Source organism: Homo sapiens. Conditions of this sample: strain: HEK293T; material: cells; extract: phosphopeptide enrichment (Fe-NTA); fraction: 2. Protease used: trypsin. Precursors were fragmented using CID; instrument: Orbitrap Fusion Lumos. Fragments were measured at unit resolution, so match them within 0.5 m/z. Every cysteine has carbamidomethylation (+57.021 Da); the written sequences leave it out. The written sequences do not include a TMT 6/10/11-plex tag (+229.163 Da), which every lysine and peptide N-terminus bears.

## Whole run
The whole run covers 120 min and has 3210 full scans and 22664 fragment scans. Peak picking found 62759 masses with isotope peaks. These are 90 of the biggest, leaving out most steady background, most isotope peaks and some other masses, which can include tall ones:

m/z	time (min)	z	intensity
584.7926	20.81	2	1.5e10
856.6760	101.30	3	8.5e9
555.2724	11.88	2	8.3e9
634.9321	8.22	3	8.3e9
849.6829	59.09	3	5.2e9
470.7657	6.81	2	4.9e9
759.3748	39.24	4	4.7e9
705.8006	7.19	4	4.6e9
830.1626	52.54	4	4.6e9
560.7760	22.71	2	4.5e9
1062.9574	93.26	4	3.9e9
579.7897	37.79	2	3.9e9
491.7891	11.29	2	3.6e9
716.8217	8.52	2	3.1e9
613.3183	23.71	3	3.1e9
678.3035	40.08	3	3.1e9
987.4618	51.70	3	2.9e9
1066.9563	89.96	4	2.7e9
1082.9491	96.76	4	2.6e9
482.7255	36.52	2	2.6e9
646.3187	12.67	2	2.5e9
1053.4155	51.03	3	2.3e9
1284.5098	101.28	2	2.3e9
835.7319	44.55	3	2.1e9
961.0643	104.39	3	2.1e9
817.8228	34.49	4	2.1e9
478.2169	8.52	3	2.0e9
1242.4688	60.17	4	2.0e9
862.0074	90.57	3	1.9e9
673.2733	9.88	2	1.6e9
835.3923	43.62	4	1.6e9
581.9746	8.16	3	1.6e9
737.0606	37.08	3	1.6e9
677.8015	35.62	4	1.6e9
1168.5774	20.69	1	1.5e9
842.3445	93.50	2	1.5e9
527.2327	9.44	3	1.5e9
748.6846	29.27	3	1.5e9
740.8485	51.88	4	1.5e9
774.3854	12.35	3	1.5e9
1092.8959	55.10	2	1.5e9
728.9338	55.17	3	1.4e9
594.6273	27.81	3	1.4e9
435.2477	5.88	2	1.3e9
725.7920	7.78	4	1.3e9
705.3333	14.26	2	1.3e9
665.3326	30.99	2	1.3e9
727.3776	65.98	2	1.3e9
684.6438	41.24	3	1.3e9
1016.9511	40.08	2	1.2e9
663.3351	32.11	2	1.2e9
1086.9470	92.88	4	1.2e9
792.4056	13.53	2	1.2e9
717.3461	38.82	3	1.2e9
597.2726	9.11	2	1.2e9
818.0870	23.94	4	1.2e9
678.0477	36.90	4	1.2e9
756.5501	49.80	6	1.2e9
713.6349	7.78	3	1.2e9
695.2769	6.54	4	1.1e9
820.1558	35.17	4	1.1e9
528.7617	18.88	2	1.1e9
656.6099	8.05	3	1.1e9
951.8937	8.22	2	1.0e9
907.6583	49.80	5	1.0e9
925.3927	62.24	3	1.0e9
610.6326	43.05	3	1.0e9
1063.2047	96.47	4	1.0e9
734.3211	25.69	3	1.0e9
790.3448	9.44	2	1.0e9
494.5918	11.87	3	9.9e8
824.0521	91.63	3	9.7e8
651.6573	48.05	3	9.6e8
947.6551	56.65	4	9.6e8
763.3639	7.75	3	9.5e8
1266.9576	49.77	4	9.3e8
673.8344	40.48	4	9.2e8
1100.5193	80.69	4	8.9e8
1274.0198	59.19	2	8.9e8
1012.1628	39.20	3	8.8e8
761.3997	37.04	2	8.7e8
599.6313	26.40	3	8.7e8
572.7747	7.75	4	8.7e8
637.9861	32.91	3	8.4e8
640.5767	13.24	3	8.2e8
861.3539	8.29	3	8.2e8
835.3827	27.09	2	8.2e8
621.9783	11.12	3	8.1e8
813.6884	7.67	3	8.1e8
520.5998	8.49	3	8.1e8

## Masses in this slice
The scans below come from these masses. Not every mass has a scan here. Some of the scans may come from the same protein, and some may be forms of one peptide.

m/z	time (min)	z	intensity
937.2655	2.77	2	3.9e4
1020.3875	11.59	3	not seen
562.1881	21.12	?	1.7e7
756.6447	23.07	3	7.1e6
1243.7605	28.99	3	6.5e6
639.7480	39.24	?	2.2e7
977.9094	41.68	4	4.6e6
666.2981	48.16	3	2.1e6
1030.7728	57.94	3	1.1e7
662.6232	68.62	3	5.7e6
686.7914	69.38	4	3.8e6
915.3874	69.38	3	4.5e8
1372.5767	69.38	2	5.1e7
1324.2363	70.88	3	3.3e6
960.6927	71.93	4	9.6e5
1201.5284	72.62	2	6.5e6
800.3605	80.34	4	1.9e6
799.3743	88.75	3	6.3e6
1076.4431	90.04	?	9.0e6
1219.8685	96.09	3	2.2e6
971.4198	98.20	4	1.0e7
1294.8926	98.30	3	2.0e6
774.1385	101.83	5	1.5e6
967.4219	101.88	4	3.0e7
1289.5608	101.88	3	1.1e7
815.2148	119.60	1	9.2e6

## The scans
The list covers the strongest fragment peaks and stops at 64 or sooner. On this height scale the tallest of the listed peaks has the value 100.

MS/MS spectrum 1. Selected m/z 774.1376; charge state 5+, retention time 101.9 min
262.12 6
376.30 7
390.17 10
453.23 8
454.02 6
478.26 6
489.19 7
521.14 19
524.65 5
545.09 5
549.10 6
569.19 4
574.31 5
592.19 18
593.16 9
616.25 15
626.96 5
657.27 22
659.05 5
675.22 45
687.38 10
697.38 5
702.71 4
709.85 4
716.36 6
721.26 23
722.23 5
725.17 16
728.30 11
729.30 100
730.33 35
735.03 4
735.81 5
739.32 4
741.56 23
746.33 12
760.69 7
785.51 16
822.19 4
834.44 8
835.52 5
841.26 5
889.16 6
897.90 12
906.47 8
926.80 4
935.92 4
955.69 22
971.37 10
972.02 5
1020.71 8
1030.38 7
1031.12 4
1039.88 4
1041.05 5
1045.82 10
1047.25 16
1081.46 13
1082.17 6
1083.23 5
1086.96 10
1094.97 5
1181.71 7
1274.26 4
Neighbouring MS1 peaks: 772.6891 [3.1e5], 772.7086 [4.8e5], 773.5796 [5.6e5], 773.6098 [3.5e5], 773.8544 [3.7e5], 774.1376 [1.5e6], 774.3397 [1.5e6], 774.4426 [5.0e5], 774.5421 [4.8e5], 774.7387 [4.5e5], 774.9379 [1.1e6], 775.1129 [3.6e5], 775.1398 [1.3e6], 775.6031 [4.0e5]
Proposed sequence: VTDALPEPEPPGAMAAS[Phospho]EDEEEEEEALEAMQSR, probability 90%
From: Charged multivesicular body protein 3 (CHMP3, Q9Y3E7)
Marked peaks:
- y2, 262.12
- y3, 390.17
- y8(2+), 453.23
- y4, 521.14
- b3, 545.09
- y5, 592.19
- y5 13C, 593.16
- b4, 616.25
- y6, 721.26
- y6 13C, 722.23
- b5, 729.30
- b5 13C, 730.33
- y7, 834.44
- y7 13C, 835.52
- y15(2+), 897.90
- y17(2+), 1045.82
- y18(2+), 1081.46

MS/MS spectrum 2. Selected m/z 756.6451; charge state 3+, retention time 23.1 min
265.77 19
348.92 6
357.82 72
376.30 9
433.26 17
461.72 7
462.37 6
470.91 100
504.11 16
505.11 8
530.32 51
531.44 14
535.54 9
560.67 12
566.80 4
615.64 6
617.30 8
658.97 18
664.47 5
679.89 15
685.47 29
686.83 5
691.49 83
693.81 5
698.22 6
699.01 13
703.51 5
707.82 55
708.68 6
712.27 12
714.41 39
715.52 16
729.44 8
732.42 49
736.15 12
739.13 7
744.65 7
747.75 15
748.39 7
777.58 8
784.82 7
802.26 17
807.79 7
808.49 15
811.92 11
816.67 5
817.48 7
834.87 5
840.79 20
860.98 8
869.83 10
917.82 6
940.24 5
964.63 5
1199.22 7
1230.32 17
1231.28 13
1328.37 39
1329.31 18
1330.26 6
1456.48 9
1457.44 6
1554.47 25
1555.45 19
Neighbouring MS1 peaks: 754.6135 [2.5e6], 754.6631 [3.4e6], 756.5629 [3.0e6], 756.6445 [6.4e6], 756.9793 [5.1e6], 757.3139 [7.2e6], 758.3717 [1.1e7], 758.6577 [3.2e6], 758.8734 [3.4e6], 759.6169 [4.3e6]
Proposed sequence: AQS[Phospho]PS[Phospho]S[Phospho]GDEPEPSPGK, probability 90%
From: Fibrosin-1-like protein (FBRSL1, Q9HCM7)
Marked peaks:
- y3(2+), 265.77
- y5(2+), 357.82
- y1, 376.30
- y2, 433.26
- y7(2+), 470.91
- y3, 530.32
- y3 13C, 531.44
- y8(2+), 535.54
- b9-H3PO4(2+), 615.64
- y4, 617.30
- y5, 714.41
- y5 13C, 715.52
- b12-H2O(2+), 817.48
- b13-H2O(2+), 860.98
- b8, 1199.22
- b9-H3PO4, 1230.32
- b9-H3PO4 13C, 1231.28
- b9, 1328.37
- b9 13C, 1329.31
- b11-H3PO4, 1456.48
- b11-H3PO4 13C, 1457.44
- b11, 1554.47
- b11 13C, 1555.45

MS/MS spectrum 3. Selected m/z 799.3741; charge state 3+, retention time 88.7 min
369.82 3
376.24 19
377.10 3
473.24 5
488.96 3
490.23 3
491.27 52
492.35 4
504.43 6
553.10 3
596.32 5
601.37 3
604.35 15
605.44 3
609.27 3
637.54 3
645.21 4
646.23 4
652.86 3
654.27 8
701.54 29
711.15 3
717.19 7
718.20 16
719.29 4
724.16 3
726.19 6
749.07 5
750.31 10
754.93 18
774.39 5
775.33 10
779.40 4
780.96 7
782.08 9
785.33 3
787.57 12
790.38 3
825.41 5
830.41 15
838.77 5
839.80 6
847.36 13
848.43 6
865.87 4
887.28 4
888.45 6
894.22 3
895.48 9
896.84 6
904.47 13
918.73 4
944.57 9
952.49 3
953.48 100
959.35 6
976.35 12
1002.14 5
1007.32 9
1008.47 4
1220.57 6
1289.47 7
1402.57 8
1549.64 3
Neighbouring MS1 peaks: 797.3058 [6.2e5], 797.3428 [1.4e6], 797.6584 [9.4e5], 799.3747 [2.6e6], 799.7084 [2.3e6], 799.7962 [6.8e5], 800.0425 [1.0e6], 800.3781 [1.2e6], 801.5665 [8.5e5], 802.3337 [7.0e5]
Proposed sequence: DTYDTS[Phospho]IDSLEENLDK, probability 85%; or DTYDT[Phospho]SIDSLEENLDK, probability 10%
From: Isoform 3 of Ligand-dependent corepressor (LCOR, Q96JN0-3)
Marked peaks for the first candidate:
- y1, 376.24
- y1 13C, 377.10
- y2-H2O, 473.24
- y2, 491.27
- y2 13C, 492.35
- y3, 604.35
- b3, 609.27
- b9(2+), 654.27
- y4-NH3 or b10-H2O(2+), 701.54
- y4, 718.20
- y4 13C, 719.29
- b4, 724.16
- b11(2+), 775.33
- b5, 825.41
- y5-NH3, 830.41
- b12(2+), 839.80
- y5, 847.36
- y5 13C, 848.43
- b13(2+), 896.84
- b14-H3PO4(2+), 904.47
- b14-H2O(2+), 944.57
- b14(2+), 953.48
- y6 or y14(2+), 976.35
- b7-H3PO4, 1007.32
- b7-H3PO4 13C, 1008.47
- b8, 1220.57
- b9-H2O, 1289.47
- b10-H2O, 1402.57
- b11, 1549.64

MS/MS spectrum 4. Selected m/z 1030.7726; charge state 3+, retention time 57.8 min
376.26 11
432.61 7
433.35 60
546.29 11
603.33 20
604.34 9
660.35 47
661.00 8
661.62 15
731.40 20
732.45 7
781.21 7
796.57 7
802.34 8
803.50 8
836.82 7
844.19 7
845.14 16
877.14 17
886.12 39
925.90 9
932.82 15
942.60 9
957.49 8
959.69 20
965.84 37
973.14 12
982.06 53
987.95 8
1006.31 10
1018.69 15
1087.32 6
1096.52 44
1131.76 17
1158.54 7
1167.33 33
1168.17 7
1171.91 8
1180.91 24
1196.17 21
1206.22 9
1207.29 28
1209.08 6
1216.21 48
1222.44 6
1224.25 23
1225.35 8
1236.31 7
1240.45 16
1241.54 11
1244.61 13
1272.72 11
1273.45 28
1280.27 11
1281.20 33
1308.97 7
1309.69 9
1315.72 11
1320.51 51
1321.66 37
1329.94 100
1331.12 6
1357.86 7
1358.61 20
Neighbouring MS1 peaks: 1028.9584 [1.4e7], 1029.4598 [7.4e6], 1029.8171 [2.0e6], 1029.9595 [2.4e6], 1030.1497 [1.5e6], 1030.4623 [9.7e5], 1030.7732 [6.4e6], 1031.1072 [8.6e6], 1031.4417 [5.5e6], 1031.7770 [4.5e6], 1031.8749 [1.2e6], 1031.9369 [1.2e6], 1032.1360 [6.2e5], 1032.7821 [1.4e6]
Proposed sequence: ESS[Phospho]TFTDENPS[Phospho]ETEESEAAGGIGK, probability 15%; or ES[Phospho]STFTDENPS[Phospho]ETEESEAAGGIGK, probability 10%; or ESS[Phospho]TFTDENPSET[Phospho]EESEAAGGIGK, probability 10%; or ES[Phospho]STFTDENPSET[Phospho]EESEAAGGIGK, probability 10%
From: Isoform 3 of Ligand-dependent corepressor (LCOR, Q96JN0-3), if the peptide is right
Marked peaks for the first candidate:
- y1, 376.26
- y2, 433.35
- y3, 546.29
- y4, 603.33
- y4 13C, 604.34
- y5, 660.35
- y6, 731.40
- y6 13C, 732.45
- y7, 802.34
- y15-H3PO4(2+), 836.82
- y15(2+), 886.12
- b15-H3PO4(2+), 987.95
- b19-H3PO4(2+), 1167.33
- b19(2+), 1216.21
- b9-H3PO4, 1222.44
- b21-H3PO4(2+), 1224.25
- b20(2+), 1244.61
- b21(2+), 1273.45
- b23-H3PO4(2+), 1308.97
- b9, 1320.51
- b9 13C, 1321.66
- b22(2+), 1329.94

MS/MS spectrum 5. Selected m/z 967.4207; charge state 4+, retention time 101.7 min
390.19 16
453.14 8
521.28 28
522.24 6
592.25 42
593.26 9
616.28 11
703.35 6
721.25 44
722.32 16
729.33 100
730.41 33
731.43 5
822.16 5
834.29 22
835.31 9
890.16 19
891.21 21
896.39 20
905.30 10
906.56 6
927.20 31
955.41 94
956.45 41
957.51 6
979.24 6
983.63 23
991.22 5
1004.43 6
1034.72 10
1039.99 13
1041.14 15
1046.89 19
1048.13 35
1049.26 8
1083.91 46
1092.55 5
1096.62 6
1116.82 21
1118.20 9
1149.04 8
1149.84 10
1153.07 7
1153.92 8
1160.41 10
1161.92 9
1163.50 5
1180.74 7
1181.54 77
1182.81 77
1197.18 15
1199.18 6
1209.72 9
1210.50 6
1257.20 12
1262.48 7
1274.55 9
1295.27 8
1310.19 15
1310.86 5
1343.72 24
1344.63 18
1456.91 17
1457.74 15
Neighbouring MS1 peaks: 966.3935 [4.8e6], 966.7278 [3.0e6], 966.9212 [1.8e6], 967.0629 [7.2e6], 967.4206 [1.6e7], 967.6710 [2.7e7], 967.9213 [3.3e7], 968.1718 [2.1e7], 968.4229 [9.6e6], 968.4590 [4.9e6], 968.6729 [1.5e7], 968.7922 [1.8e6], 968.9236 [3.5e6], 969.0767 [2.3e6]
Same neutral mass as scan 1, in a different charge state and at about the same time. Shared peaks include scan 1's b4, b5, y3, y4, y5, y6, y7 and y8(2+).
Proposed sequence: VTDALPEPEPPGAMAAS[Phospho]EDEEEEEEALEAMQSR, probability 99%
From: Charged multivesicular body protein 3 (CHMP3, Q9Y3E7)
Marked peaks:
- y3, 390.19
- y8(2+), 453.14
- y4, 521.28
- y4 13C, 522.24
- y5, 592.25
- y5 13C, 593.26
- b4, 616.28
- y6-H2O, 703.35
- y6, 721.25
- y6 13C, 722.32
- b5, 729.33
- b5 13C, 730.41
- y7, 834.29
- y7 13C, 835.31
- y8, 905.30
- b7, 955.41
- b7 13C, 956.45
- y19(2+), 1116.82
- b20-H2O(2+), 1149.84
- b9, 1181.54
- y20(2+), 1182.81
- y11-H2O, 1274.55
- y23(2+), 1295.27
- y24(2+) or b23-H2O(2+), 1343.72
- y26(2+), 1456.91

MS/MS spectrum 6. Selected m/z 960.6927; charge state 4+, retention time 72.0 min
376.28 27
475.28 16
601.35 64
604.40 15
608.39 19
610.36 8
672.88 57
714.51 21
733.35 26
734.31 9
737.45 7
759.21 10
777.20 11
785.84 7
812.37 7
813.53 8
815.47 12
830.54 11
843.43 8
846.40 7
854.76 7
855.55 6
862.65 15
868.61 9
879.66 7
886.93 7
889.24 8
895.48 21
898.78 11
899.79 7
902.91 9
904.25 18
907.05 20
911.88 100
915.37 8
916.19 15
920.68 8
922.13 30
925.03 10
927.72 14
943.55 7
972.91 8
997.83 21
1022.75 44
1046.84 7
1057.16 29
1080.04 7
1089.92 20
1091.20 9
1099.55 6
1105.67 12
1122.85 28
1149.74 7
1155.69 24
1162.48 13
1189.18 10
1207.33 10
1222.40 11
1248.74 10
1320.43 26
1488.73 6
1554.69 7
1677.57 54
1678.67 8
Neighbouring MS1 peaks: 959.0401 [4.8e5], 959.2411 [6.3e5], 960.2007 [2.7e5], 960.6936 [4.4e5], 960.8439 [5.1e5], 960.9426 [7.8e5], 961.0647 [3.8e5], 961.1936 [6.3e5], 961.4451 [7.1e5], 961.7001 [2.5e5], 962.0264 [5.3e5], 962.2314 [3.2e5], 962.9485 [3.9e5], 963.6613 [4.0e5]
Proposed sequence: FRENPDQVEPEDGSDVS[Phospho]PGPNSEDSIEEVK, probability 85%
From: Isoform 3 of Ligand-dependent corepressor (LCOR, Q96JN0-3)
Marked peaks:
- y1, 376.28
- y2, 475.28
- y3, 604.40
- b8(2+), 608.39
- b9(2+), 672.88
- y4, 733.35
- y4 13C, 734.31
- b11(2+), 785.84
- y13(2+), 815.47
- b12(2+), 843.43
- y5, 846.40
- b15(2+), 972.91
- b16(2+), 1022.75
- b17-H3PO4(2+), 1057.16
- b7-NH3, 1099.55
- b18-H3PO4(2+), 1105.67
- y21(2+), 1248.74
- b25-H2O(2+), 1488.73

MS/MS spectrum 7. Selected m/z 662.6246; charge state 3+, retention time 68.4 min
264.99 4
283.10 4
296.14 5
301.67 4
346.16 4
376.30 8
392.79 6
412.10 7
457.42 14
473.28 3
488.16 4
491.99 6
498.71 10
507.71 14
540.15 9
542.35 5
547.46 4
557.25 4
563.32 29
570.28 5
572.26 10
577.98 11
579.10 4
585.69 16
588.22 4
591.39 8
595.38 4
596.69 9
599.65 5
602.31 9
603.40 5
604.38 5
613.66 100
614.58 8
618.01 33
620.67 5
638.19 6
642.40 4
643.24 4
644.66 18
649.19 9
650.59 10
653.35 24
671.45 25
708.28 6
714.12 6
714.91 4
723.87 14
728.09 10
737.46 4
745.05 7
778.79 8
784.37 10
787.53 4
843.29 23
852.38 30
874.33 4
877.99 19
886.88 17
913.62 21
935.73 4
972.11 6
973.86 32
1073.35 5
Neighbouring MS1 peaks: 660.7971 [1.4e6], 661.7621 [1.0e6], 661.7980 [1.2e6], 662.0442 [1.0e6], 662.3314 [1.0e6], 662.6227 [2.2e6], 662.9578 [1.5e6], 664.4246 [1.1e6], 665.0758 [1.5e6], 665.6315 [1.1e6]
Proposed sequence: QLAELET[Phospho]EDGMQESP, probability 60%; or QLAELETEDGMQES[Phospho]P, probability 30%
From: Myotubularin-related protein 9 (MTMR9, Q96QG7)
Marked peaks for the first candidate:
- b6(2+), 457.42
- b7-H3PO4(2+), 498.71
- b3, 542.35
- b8-H3PO4(2+), 563.32
- y5, 591.39
- b4-H2O, 653.35
- b4, 671.45
- b5, 784.37
- b13-H3PO4(2+), 843.29
- b14-H3PO4(2+), 886.88
- b6, 913.62
- y9, 1073.35

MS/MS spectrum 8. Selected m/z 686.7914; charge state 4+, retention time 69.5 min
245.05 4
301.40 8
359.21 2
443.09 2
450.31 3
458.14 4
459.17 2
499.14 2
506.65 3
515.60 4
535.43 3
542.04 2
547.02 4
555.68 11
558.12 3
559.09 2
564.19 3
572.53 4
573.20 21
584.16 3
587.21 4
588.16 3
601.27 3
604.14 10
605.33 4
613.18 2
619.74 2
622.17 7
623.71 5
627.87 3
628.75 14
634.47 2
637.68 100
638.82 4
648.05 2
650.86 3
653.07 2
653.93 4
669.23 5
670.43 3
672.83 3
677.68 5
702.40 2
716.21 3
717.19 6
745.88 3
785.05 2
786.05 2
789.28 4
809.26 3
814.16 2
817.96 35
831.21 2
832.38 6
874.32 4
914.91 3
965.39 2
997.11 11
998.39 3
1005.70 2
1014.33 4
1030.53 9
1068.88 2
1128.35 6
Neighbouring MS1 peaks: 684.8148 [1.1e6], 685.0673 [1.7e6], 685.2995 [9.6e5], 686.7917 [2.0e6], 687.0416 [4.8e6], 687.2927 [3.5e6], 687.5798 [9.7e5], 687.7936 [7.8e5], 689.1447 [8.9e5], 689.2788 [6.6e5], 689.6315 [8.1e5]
Proposed sequence: SAS[Phospho]PDDDLGSSNWEAADLGNEER, probability 85%; or S[Phospho]ASPDDDLGSSNWEAADLGNEER, probability 10%
From: Small acidic protein (SMAP, O00193)
Marked peaks for the first candidate:
- y4, 547.02
- b8(2+), 555.68
- y5, 604.14
- y5 13C, 605.33
- b11-H3PO4(2+), 622.17
- b5-H3PO4, 669.23
- y6, 717.19
- y13(2+), 745.88
- y14(2+), 789.28
- y15(2+), 817.96
- y7, 832.38
- y16(2+), 874.32
- b7, 997.11
- b17(2+), 1014.33

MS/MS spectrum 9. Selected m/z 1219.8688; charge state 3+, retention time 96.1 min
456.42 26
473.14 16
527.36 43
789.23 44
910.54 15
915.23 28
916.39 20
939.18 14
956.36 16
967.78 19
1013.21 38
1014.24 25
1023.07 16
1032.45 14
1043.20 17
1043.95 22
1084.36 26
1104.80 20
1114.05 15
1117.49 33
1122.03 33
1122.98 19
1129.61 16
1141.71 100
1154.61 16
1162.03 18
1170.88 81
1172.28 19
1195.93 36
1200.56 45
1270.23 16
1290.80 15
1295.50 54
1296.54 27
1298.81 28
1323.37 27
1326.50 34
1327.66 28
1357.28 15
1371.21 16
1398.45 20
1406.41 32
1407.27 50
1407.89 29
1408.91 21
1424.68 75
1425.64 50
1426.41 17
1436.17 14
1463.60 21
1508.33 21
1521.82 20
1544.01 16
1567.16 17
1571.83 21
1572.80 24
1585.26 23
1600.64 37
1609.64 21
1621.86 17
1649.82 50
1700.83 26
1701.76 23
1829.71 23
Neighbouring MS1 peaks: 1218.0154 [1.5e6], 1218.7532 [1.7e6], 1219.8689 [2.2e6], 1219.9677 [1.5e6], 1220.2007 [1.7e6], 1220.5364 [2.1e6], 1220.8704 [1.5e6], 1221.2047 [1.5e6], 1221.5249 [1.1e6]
Proposed sequence: ILAPGEEENLEFEEDEEEGGAGAGS[Phospho]PDSFPAR, probability 95%
From: Axin interactor, dorsalization-associated protein (AIDA, Q96BJ3)
Marked peaks:
- b2, 456.42
- y4-NH3, 473.14
- b3, 527.36
- y7, 789.23
- y8, 956.36
- y9, 1013.21
- y9 13C, 1014.24
- y20(2+), 1043.95
- y10, 1084.36
- y21(2+), 1117.49
- a9, 1154.61
- y24(2+), 1295.50
- b23(2+), 1323.37
- y14, 1326.50
- y14 13C, 1327.66
- b11 or y26(2+), 1424.68
- b12, 1571.83
- b12 13C, 1572.80
- b29-H3PO4(2+) or y31-H3PO4(2+), 1609.64
- b13, 1700.83
- b13 13C, 1701.76
- b14, 1829.71

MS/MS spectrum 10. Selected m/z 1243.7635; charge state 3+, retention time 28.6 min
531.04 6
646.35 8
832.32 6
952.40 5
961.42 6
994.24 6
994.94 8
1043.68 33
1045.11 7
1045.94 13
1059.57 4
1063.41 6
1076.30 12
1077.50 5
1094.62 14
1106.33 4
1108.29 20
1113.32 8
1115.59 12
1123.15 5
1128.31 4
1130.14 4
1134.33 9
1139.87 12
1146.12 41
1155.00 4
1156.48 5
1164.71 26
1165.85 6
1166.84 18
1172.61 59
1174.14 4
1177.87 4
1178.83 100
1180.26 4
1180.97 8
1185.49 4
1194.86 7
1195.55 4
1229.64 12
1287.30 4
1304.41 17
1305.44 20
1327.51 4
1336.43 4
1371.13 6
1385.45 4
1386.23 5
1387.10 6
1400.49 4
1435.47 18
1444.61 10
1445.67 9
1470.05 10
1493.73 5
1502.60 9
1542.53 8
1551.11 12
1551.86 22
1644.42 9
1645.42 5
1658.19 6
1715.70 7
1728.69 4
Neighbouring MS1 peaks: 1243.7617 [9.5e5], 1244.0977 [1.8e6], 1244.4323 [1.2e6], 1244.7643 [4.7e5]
Proposed sequence: ATEDGEEDEVS[Phospho]AGEKEQDS[Phospho]DES[Phospho]YDDS[Phospho]D, probability 65%; or ATEDGEEDEVS[Phospho]AGEKEQDS[Phospho]DES[Phospho]Y[Phospho]DDSD, probability 10%; or ATEDGEEDEVS[Phospho]AGEKEQDS[Phospho]DESY[Phospho]DDS[Phospho]D, probability 10%; or ATEDGEEDEVS[Phospho]AGEKEQDSDES[Phospho]Y[Phospho]DDS[Phospho]D, probability 5%
From: Fanconi anemia group D2 protein (FANCD2, Q9BXW9)
Marked peaks for the first candidate:
- b4, 646.35
- b6, 832.32
- y13-H3PO4(2+), 952.40
- b7, 961.42
- b15-H3PO4(2+), 994.24
- b15(2+), 1043.68
- b8, 1076.30
- b8 13C, 1077.50
- y15(2+), 1094.62
- b16(2+), 1108.29
- b17-H3PO4(2+), 1123.15
- y17-H3PO4(2+), 1164.71
- y9-H3PO4, 1174.14
- b18-H3PO4(2+), 1180.97
- b18(2+), 1229.64
- b10, 1304.41
- y19(2+), 1327.51
- b21-H3PO4(2+), 1386.23
- y10, 1387.10
- y21-H3PO4(2+), 1400.49
- b21(2+), 1435.47
- b12-H3PO4, 1444.61
- b12-H3PO4 13C, 1445.67
- b22-H3PO4(2+), 1470.05
- y23-H3PO4(2+), 1493.73
- b23-H3PO4(2+) or y24-H3PO4(2+), 1551.11
- y12, 1644.42
- y12 13C, 1645.42
- b14, 1728.69

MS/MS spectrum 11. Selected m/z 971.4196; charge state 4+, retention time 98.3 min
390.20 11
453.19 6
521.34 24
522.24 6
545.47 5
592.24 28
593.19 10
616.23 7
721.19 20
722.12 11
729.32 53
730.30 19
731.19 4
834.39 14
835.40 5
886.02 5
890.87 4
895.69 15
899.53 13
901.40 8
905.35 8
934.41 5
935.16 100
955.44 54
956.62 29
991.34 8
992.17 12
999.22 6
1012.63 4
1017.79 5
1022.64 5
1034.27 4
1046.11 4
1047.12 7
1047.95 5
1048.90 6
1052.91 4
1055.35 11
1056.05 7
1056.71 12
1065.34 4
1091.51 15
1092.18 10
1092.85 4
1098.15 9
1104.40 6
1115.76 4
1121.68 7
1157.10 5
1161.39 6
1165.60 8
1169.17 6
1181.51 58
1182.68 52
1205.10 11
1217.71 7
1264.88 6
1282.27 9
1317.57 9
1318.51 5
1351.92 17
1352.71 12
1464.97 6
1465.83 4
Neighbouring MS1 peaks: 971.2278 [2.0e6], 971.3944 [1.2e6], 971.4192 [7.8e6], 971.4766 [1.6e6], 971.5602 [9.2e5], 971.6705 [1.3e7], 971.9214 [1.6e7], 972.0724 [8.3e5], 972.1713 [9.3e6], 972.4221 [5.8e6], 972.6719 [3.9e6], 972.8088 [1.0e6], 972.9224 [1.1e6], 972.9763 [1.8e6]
Relative to scan 5, this peptide measures about 16.00 Da heavier. Shared peaks include that scan's b9, y3, y4, y5, y6, y7, y8 and y8(2+).
Proposed sequence: VTDALPEPEPPGAM[Oxidation]AAS[Phospho]EDEEEEEEALEAMQSR, probability 90%
From: Charged multivesicular body protein 3 (CHMP3, Q9Y3E7)
Marked peaks:
- y3, 390.20
- y8(2+), 453.19
- y4, 521.34
- y4 13C, 522.24
- y5, 592.24
- y5 13C, 593.19
- b4, 616.23
- y6, 721.19
- y6 13C, 722.12
- b5, 729.32
- b5 13C, 730.30
- y7, 834.39
- y7 13C, 835.40
- y8, 905.35
- b7, 955.44
- b7 13C, 956.62
- y17(2+), 1046.11
- b9, 1181.51
- b9 13C, 1182.68
- y24(2+) or b23-H2O(2+), 1351.92

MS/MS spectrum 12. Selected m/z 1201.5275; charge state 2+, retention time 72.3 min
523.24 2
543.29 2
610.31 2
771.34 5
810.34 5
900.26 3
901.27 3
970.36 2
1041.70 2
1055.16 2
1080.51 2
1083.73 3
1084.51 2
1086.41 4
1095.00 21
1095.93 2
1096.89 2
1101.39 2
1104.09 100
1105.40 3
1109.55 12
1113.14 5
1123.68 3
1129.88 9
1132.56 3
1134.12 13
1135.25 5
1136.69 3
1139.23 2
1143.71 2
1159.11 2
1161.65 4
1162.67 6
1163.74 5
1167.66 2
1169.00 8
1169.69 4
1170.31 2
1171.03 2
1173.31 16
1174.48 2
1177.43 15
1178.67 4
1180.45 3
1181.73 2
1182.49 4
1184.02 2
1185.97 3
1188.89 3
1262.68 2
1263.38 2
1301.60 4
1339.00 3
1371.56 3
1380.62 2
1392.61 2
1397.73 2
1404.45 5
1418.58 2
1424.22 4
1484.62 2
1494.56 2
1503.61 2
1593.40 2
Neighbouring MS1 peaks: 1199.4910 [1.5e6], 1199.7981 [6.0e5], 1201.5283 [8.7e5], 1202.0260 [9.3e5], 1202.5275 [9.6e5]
Proposed sequence: ALEVEES[Phospho]NS[Phospho]EDEASFK, probability 70%; or ALEVEESNS[Phospho]EDEAS[Phospho]FK, probability 15%
From: Protein ENL (MLLT1, Q03111)
Marked peaks for the first candidate:
- y2, 523.24
- b3, 543.29
- y3, 610.31
- b5, 771.34
- y5, 810.34
- b8-H3PO4, 1083.73
- y8-H3PO4, 1123.68
- y10-H3PO4, 1404.45
- y10-H2O, 1484.62
- b11-H3PO4, 1494.56

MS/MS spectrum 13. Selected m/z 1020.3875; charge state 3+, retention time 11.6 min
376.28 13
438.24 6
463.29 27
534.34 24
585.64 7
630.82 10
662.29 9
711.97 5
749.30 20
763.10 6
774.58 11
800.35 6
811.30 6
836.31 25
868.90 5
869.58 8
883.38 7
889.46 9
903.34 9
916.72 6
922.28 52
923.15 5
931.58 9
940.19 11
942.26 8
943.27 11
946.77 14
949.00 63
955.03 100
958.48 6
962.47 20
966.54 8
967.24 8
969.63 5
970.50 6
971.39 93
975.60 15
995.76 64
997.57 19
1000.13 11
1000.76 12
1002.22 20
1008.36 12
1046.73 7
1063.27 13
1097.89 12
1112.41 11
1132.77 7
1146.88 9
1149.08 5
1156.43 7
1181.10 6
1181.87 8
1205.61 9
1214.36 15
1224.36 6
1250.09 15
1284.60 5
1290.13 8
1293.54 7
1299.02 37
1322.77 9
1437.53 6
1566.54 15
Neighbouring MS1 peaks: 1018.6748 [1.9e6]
Proposed sequence: SQNSQES[Phospho]T[Phospho]ADES[Phospho]EDDMSSQASK, probability 45%; or SQNS[Phospho]QES[Phospho]TADES[Phospho]EDDMSSQASK, probability 15%; or S[Phospho]QNS[Phospho]QESTADES[Phospho]EDDMSSQASK, probability 15%; or S[Phospho]QNSQES[Phospho]TADES[Phospho]EDDMSSQASK, probability 10%
From: Fanconi anemia group D2 protein (FANCD2, Q9BXW9)
Marked peaks for the first candidate:
- y1, 376.28
- y2, 463.29
- y3, 534.34
- y4, 662.29
- y5, 749.30
- y12-H3PO4(2+), 763.10
- y6, 836.31
- y13(2+), 869.58
- b6, 903.34
- b14-H3PO4(2+), 940.19
- y15(2+), 995.76
- b15(2+), 1046.73
- b16-H3PO4(2+), 1063.27
- b16(2+), 1112.41
- b17-H2O(2+), 1146.88
- b19-H3PO4(2+), 1214.36
- b9-H3PO4, 1224.36
- b20-H3PO4(2+), 1250.09
- b20-H2O(2+), 1290.13
- b21-H3PO4(2+), 1293.54
- b20(2+), 1299.02
- b10, 1437.53
- b11, 1566.54

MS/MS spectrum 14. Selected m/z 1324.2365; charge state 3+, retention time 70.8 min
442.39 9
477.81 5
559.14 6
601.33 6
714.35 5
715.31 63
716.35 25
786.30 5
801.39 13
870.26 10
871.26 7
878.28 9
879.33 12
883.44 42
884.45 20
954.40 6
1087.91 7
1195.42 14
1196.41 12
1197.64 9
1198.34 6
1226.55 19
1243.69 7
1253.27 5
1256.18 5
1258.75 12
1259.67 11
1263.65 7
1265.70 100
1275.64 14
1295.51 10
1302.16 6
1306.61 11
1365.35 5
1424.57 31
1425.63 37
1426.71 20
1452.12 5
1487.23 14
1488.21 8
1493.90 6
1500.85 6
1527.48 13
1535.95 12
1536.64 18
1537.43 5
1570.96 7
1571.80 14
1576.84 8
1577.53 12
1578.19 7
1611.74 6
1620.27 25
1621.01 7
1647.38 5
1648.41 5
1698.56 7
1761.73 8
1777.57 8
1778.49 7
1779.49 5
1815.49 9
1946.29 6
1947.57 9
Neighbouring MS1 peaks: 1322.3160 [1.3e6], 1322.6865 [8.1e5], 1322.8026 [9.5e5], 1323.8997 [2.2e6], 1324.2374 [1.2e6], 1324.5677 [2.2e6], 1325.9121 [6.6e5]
Proposed sequence: EAELES[Phospho]PEVM[Oxidation]PEEEDEDDEDGGEEAPAPGGAGK as its M+2 isotope, probability 90%
From: SURP and G-patch domain-containing protein 2 (SUGP2, Q8IX01)
Marked peaks:
- y8(2+), 442.39
- y9(2+), 477.81
- b3, 559.14
- y5-NH3, 601.33
- y6, 715.31
- y6 13C, 716.35
- y7, 786.30
- b5, 801.39
- b6-H3PO4, 870.26
- b6-H3PO4 13C, 871.26
- y8, 883.44
- y8 13C, 884.45
- y9, 954.40
- y20(2+), 1087.91
- b9-H3PO4 or y11-NH3, 1195.42
- b9-H2O, 1275.64
- y14-NH3, 1424.57
- y28-H3PO4(2+), 1535.95
- b13-H2O, 1777.57
- b13-H2O 13C, 1778.49

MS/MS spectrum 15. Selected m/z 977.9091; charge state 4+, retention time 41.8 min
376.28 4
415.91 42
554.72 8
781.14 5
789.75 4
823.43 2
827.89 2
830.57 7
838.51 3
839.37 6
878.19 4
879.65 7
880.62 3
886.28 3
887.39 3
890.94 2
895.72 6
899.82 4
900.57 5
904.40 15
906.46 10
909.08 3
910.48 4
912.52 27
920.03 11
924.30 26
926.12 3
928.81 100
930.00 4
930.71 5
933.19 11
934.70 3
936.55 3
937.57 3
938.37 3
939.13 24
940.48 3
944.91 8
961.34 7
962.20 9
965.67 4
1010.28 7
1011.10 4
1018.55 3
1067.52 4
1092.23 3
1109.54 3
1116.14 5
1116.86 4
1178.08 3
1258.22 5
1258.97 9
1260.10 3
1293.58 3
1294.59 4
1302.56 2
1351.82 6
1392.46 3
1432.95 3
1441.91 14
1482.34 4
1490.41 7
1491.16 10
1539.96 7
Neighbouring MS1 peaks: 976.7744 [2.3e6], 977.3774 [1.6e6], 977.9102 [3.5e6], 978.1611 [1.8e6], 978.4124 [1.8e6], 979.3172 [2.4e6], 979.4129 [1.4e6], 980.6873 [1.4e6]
Proposed sequence: HNQGDS[Phospho]DDDVEETHPMDGNDS[Phospho]DYDPKK as its M+1 isotope, probability 90%
From: REST corepressor 3 (RCOR3, Q9P2K3)
Marked peaks:
- y1, 376.28
- y3(2+), 415.91
- y3, 830.57
- y12(2+), 962.20
- b17-H3PO4(2+), 1067.52
- y17(2+) or y18-H3PO4(2+), 1258.97
- b9, 1293.58
- b22-H3PO4(2+), 1351.82
- b10, 1392.46
- b23-H3PO4(2+), 1432.95
- b24-H3PO4(2+), 1490.41

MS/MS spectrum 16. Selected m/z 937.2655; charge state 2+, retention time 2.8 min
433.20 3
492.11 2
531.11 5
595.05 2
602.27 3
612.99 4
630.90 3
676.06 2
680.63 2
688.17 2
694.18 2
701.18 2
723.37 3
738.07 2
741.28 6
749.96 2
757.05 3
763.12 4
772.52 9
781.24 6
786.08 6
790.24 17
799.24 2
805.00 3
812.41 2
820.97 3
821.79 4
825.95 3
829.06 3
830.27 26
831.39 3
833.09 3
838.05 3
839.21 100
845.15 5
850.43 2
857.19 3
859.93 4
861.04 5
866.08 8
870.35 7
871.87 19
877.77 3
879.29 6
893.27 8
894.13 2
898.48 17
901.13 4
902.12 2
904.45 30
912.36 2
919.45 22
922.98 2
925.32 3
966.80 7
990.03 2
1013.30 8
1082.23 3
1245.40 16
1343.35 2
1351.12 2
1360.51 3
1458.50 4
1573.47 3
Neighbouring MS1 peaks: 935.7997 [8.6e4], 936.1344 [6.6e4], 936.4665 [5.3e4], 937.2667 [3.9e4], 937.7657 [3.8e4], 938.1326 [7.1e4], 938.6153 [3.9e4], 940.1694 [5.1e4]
Proposed sequence: EQDS[Phospho]DES[Phospho]YDDS[Phospho]D, probability 70%
From: Fanconi anemia group D2 protein (FANCD2, Q9BXW9), if the peptide is right
Marked peaks:
- y4-H3PO4, 433.20
- y4, 531.11
- b3, 602.27
- y5-H2O, 676.06
- y5, 694.18
- a4, 741.28
- y6-H3PO4, 763.12
- y6, 861.04
- b6, 1013.30
- b7-H3PO4, 1082.23
- b8-H3PO4, 1245.40
- b8, 1343.35
- b9-H3PO4, 1360.51
- b9, 1458.50
- b10, 1573.47

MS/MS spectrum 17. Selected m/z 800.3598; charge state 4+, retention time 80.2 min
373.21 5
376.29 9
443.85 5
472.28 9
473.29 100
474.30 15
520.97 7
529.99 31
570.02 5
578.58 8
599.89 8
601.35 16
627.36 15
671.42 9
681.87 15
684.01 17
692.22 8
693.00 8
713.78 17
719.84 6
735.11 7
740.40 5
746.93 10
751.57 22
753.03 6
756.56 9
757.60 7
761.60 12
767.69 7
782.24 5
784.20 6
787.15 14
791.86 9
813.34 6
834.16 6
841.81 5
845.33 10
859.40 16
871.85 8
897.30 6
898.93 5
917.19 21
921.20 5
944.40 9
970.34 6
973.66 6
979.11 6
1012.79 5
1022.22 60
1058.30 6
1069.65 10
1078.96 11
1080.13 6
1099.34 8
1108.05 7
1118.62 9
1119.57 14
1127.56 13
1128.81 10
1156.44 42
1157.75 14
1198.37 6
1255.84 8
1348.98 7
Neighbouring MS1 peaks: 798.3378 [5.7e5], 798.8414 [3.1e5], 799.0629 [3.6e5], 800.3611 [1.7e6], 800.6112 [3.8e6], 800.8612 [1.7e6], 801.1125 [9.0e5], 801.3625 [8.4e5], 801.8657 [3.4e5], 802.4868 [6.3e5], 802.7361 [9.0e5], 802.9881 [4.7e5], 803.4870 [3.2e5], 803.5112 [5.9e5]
Proposed sequence: ENGAS[Phospho]ESGDPLDEDDVDTVVDEQPK, probability 80%; or ENGASES[Phospho]GDPLDEDDVDTVVDEQPK, probability 20%
From: Isoform 3 of Ligand-dependent corepressor (LCOR, Q96JN0-3)
Marked peaks for the first candidate:
- y1, 376.29
- y2 or b2, 473.29
- b3 or b9-H3PO4(2+), 529.99
- y3 or b4, 601.35
- b10(2+), 627.36
- b12-H3PO4(2+), 692.22
- y5, 845.33
- y13(2+), 859.40
- b15-H3PO4(2+), 871.85
- b6, 897.30
- y14(2+), 917.19
- y6, 944.40
- b16(2+), 970.34
- y15(2+), 973.66
- b17-H3PO4(2+), 979.11
- y16(2+), 1022.22
- b9-H3PO4, 1058.30
- b18-H2O(2+), 1069.65
- y18(2+), 1108.05
- y8-NH3, 1127.56
- b20-H3PO4(2+), 1128.81
- b9, 1156.44

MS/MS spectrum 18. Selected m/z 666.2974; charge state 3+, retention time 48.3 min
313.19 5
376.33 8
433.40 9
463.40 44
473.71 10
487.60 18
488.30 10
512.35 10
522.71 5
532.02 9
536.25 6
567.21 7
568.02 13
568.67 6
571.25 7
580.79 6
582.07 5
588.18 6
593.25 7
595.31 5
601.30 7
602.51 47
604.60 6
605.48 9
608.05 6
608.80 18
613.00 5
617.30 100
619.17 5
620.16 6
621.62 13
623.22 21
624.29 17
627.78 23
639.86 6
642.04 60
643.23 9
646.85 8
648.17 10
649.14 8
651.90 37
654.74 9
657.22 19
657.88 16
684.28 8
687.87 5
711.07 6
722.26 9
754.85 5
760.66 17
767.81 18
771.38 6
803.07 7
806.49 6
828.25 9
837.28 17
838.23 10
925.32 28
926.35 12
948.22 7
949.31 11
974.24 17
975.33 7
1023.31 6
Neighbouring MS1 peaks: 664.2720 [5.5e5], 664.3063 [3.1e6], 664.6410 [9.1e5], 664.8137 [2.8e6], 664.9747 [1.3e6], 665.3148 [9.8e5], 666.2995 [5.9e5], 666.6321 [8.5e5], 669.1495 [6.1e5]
Proposed sequence: DYDVDHPGEADS[Phospho]VLR, probability 85%
From: SURP and G-patch domain-containing protein 2 (SUGP2, Q8IX01)
Marked peaks:
- y9-H3PO4(2+) or y8(2+), 463.40
- b6(2+), 487.60
- y9(2+), 512.35
- y5-H3PO4, 571.25
- y10(2+), 580.79
- a3, 595.31
- b3, 623.22
- y12(2+), 687.87
- b4 or b11(2+), 722.26
- y7-H3PO4, 771.38
- b13-H3PO4(2+), 806.49
- b5, 837.28
- b5 13C, 838.23
- y9-H3PO4, 925.32
- b6, 974.24
- b6 13C, 975.33
- y9, 1023.31

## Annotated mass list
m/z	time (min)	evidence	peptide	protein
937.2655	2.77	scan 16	EQDS[Phospho]DES[Phospho]YDDS[Phospho]D (uncertain)	FANCD2, if the peptide is right
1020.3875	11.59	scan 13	SQNSQES[Phospho]T[Phospho]ADES[Phospho]EDDMSSQASK (site uncertain)	FANCD2
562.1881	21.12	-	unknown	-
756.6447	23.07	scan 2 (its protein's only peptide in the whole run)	AQS[Phospho]PS[Phospho]S[Phospho]GDEPEPSPGK	FBRSL1 (rests on one peptide)
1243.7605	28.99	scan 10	ATEDGEEDEVS[Phospho]AGEKEQDS[Phospho]DES[Phospho]YDDS[Phospho]D (site uncertain)	FANCD2
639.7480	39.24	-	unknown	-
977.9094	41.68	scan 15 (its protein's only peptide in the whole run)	HNQGDS[Phospho]DDDVEETHPMDGNDS[Phospho]DYDPKK as its M+1 isotope	RCOR3 (rests on one peptide)
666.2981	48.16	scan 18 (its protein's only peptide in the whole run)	DYDVDHPGEADS[Phospho]VLR	SUGP2 (rests on one peptide)
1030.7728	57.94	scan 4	ESS[Phospho]TFTDENPS[Phospho]ETEESEAAGGIGK (only a guess)	LCOR, if the peptide is right
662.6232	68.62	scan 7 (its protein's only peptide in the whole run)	QLAELET[Phospho]EDGMQESP (site uncertain)	MTMR9 (rests on one peptide)
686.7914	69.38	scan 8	SAS[Phospho]PDDDLGSSNWEAADLGNEER (site uncertain)	SMAP
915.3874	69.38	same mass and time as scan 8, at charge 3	SAS[Phospho]PDDDLGSSNWEAADLGNEER (site uncertain)	SMAP
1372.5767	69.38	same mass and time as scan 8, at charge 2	SAS[Phospho]PDDDLGSSNWEAADLGNEER (site uncertain)	SMAP
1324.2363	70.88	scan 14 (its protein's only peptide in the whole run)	EAELES[Phospho]PEVM[Oxidation]PEEEDEDDEDGGEEAPAPGGAGK as its M+2 isotope	SUGP2 (rests on one peptide)
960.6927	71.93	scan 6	FRENPDQVEPEDGSDVS[Phospho]PGPNSEDSIEEVK	LCOR
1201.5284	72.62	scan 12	ALEVEES[Phospho]NS[Phospho]EDEASFK (site uncertain)	MLLT1
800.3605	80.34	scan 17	ENGAS[Phospho]ESGDPLDEDDVDTVVDEQPK (site uncertain)	LCOR
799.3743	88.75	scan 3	DTYDTS[Phospho]IDSLEENLDK (site uncertain)	LCOR
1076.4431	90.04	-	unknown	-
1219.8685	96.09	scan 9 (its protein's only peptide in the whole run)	ILAPGEEENLEFEEDEEEGGAGAGS[Phospho]PDSFPAR	AIDA (rests on one peptide)
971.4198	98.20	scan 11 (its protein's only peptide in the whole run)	VTDALPEPEPPGAM[Oxidation]AAS[Phospho]EDEEEEEEALEAMQSR	CHMP3 (rests on one peptide)
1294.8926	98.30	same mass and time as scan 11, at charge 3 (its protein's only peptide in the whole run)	VTDALPEPEPPGAM[Oxidation]AAS[Phospho]EDEEEEEEALEAMQSR	CHMP3 (rests on one peptide)
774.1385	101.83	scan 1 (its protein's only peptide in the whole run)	VTDALPEPEPPGAMAAS[Phospho]EDEEEEEEALEAMQSR	CHMP3 (rests on one peptide)
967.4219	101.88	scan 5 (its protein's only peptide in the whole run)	VTDALPEPEPPGAMAAS[Phospho]EDEEEEEEALEAMQSR	CHMP3 (rests on one peptide)
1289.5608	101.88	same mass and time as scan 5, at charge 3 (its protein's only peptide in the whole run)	VTDALPEPEPPGAMAAS[Phospho]EDEEEEEEALEAMQSR	CHMP3 (rests on one peptide)
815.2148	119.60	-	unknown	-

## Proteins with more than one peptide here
- Scans 3, 6 and 17: 3 peptides of Isoform 3 of Ligand-dependent corepressor (LCOR, Q96JN0-3). These scans cover residues 787-802, 1073-1097 and 1261-1290 of its 1557 residues. Scan 4 may belong here too.
- Scans 10 and 13: 2 peptides of Fanconi anemia group D2 protein (FANCD2, Q9BXW9). These scans cover residues 1401-1422 and 1425-1451 of its 1451 residues. Scan 16 may belong here too.
- Scans 14 and 18: 2 peptides of SURP and G-patch domain-containing protein 2 (SUGP2, Q8IX01). These scans cover residues 190-204 and 882-914 of its 1082 residues.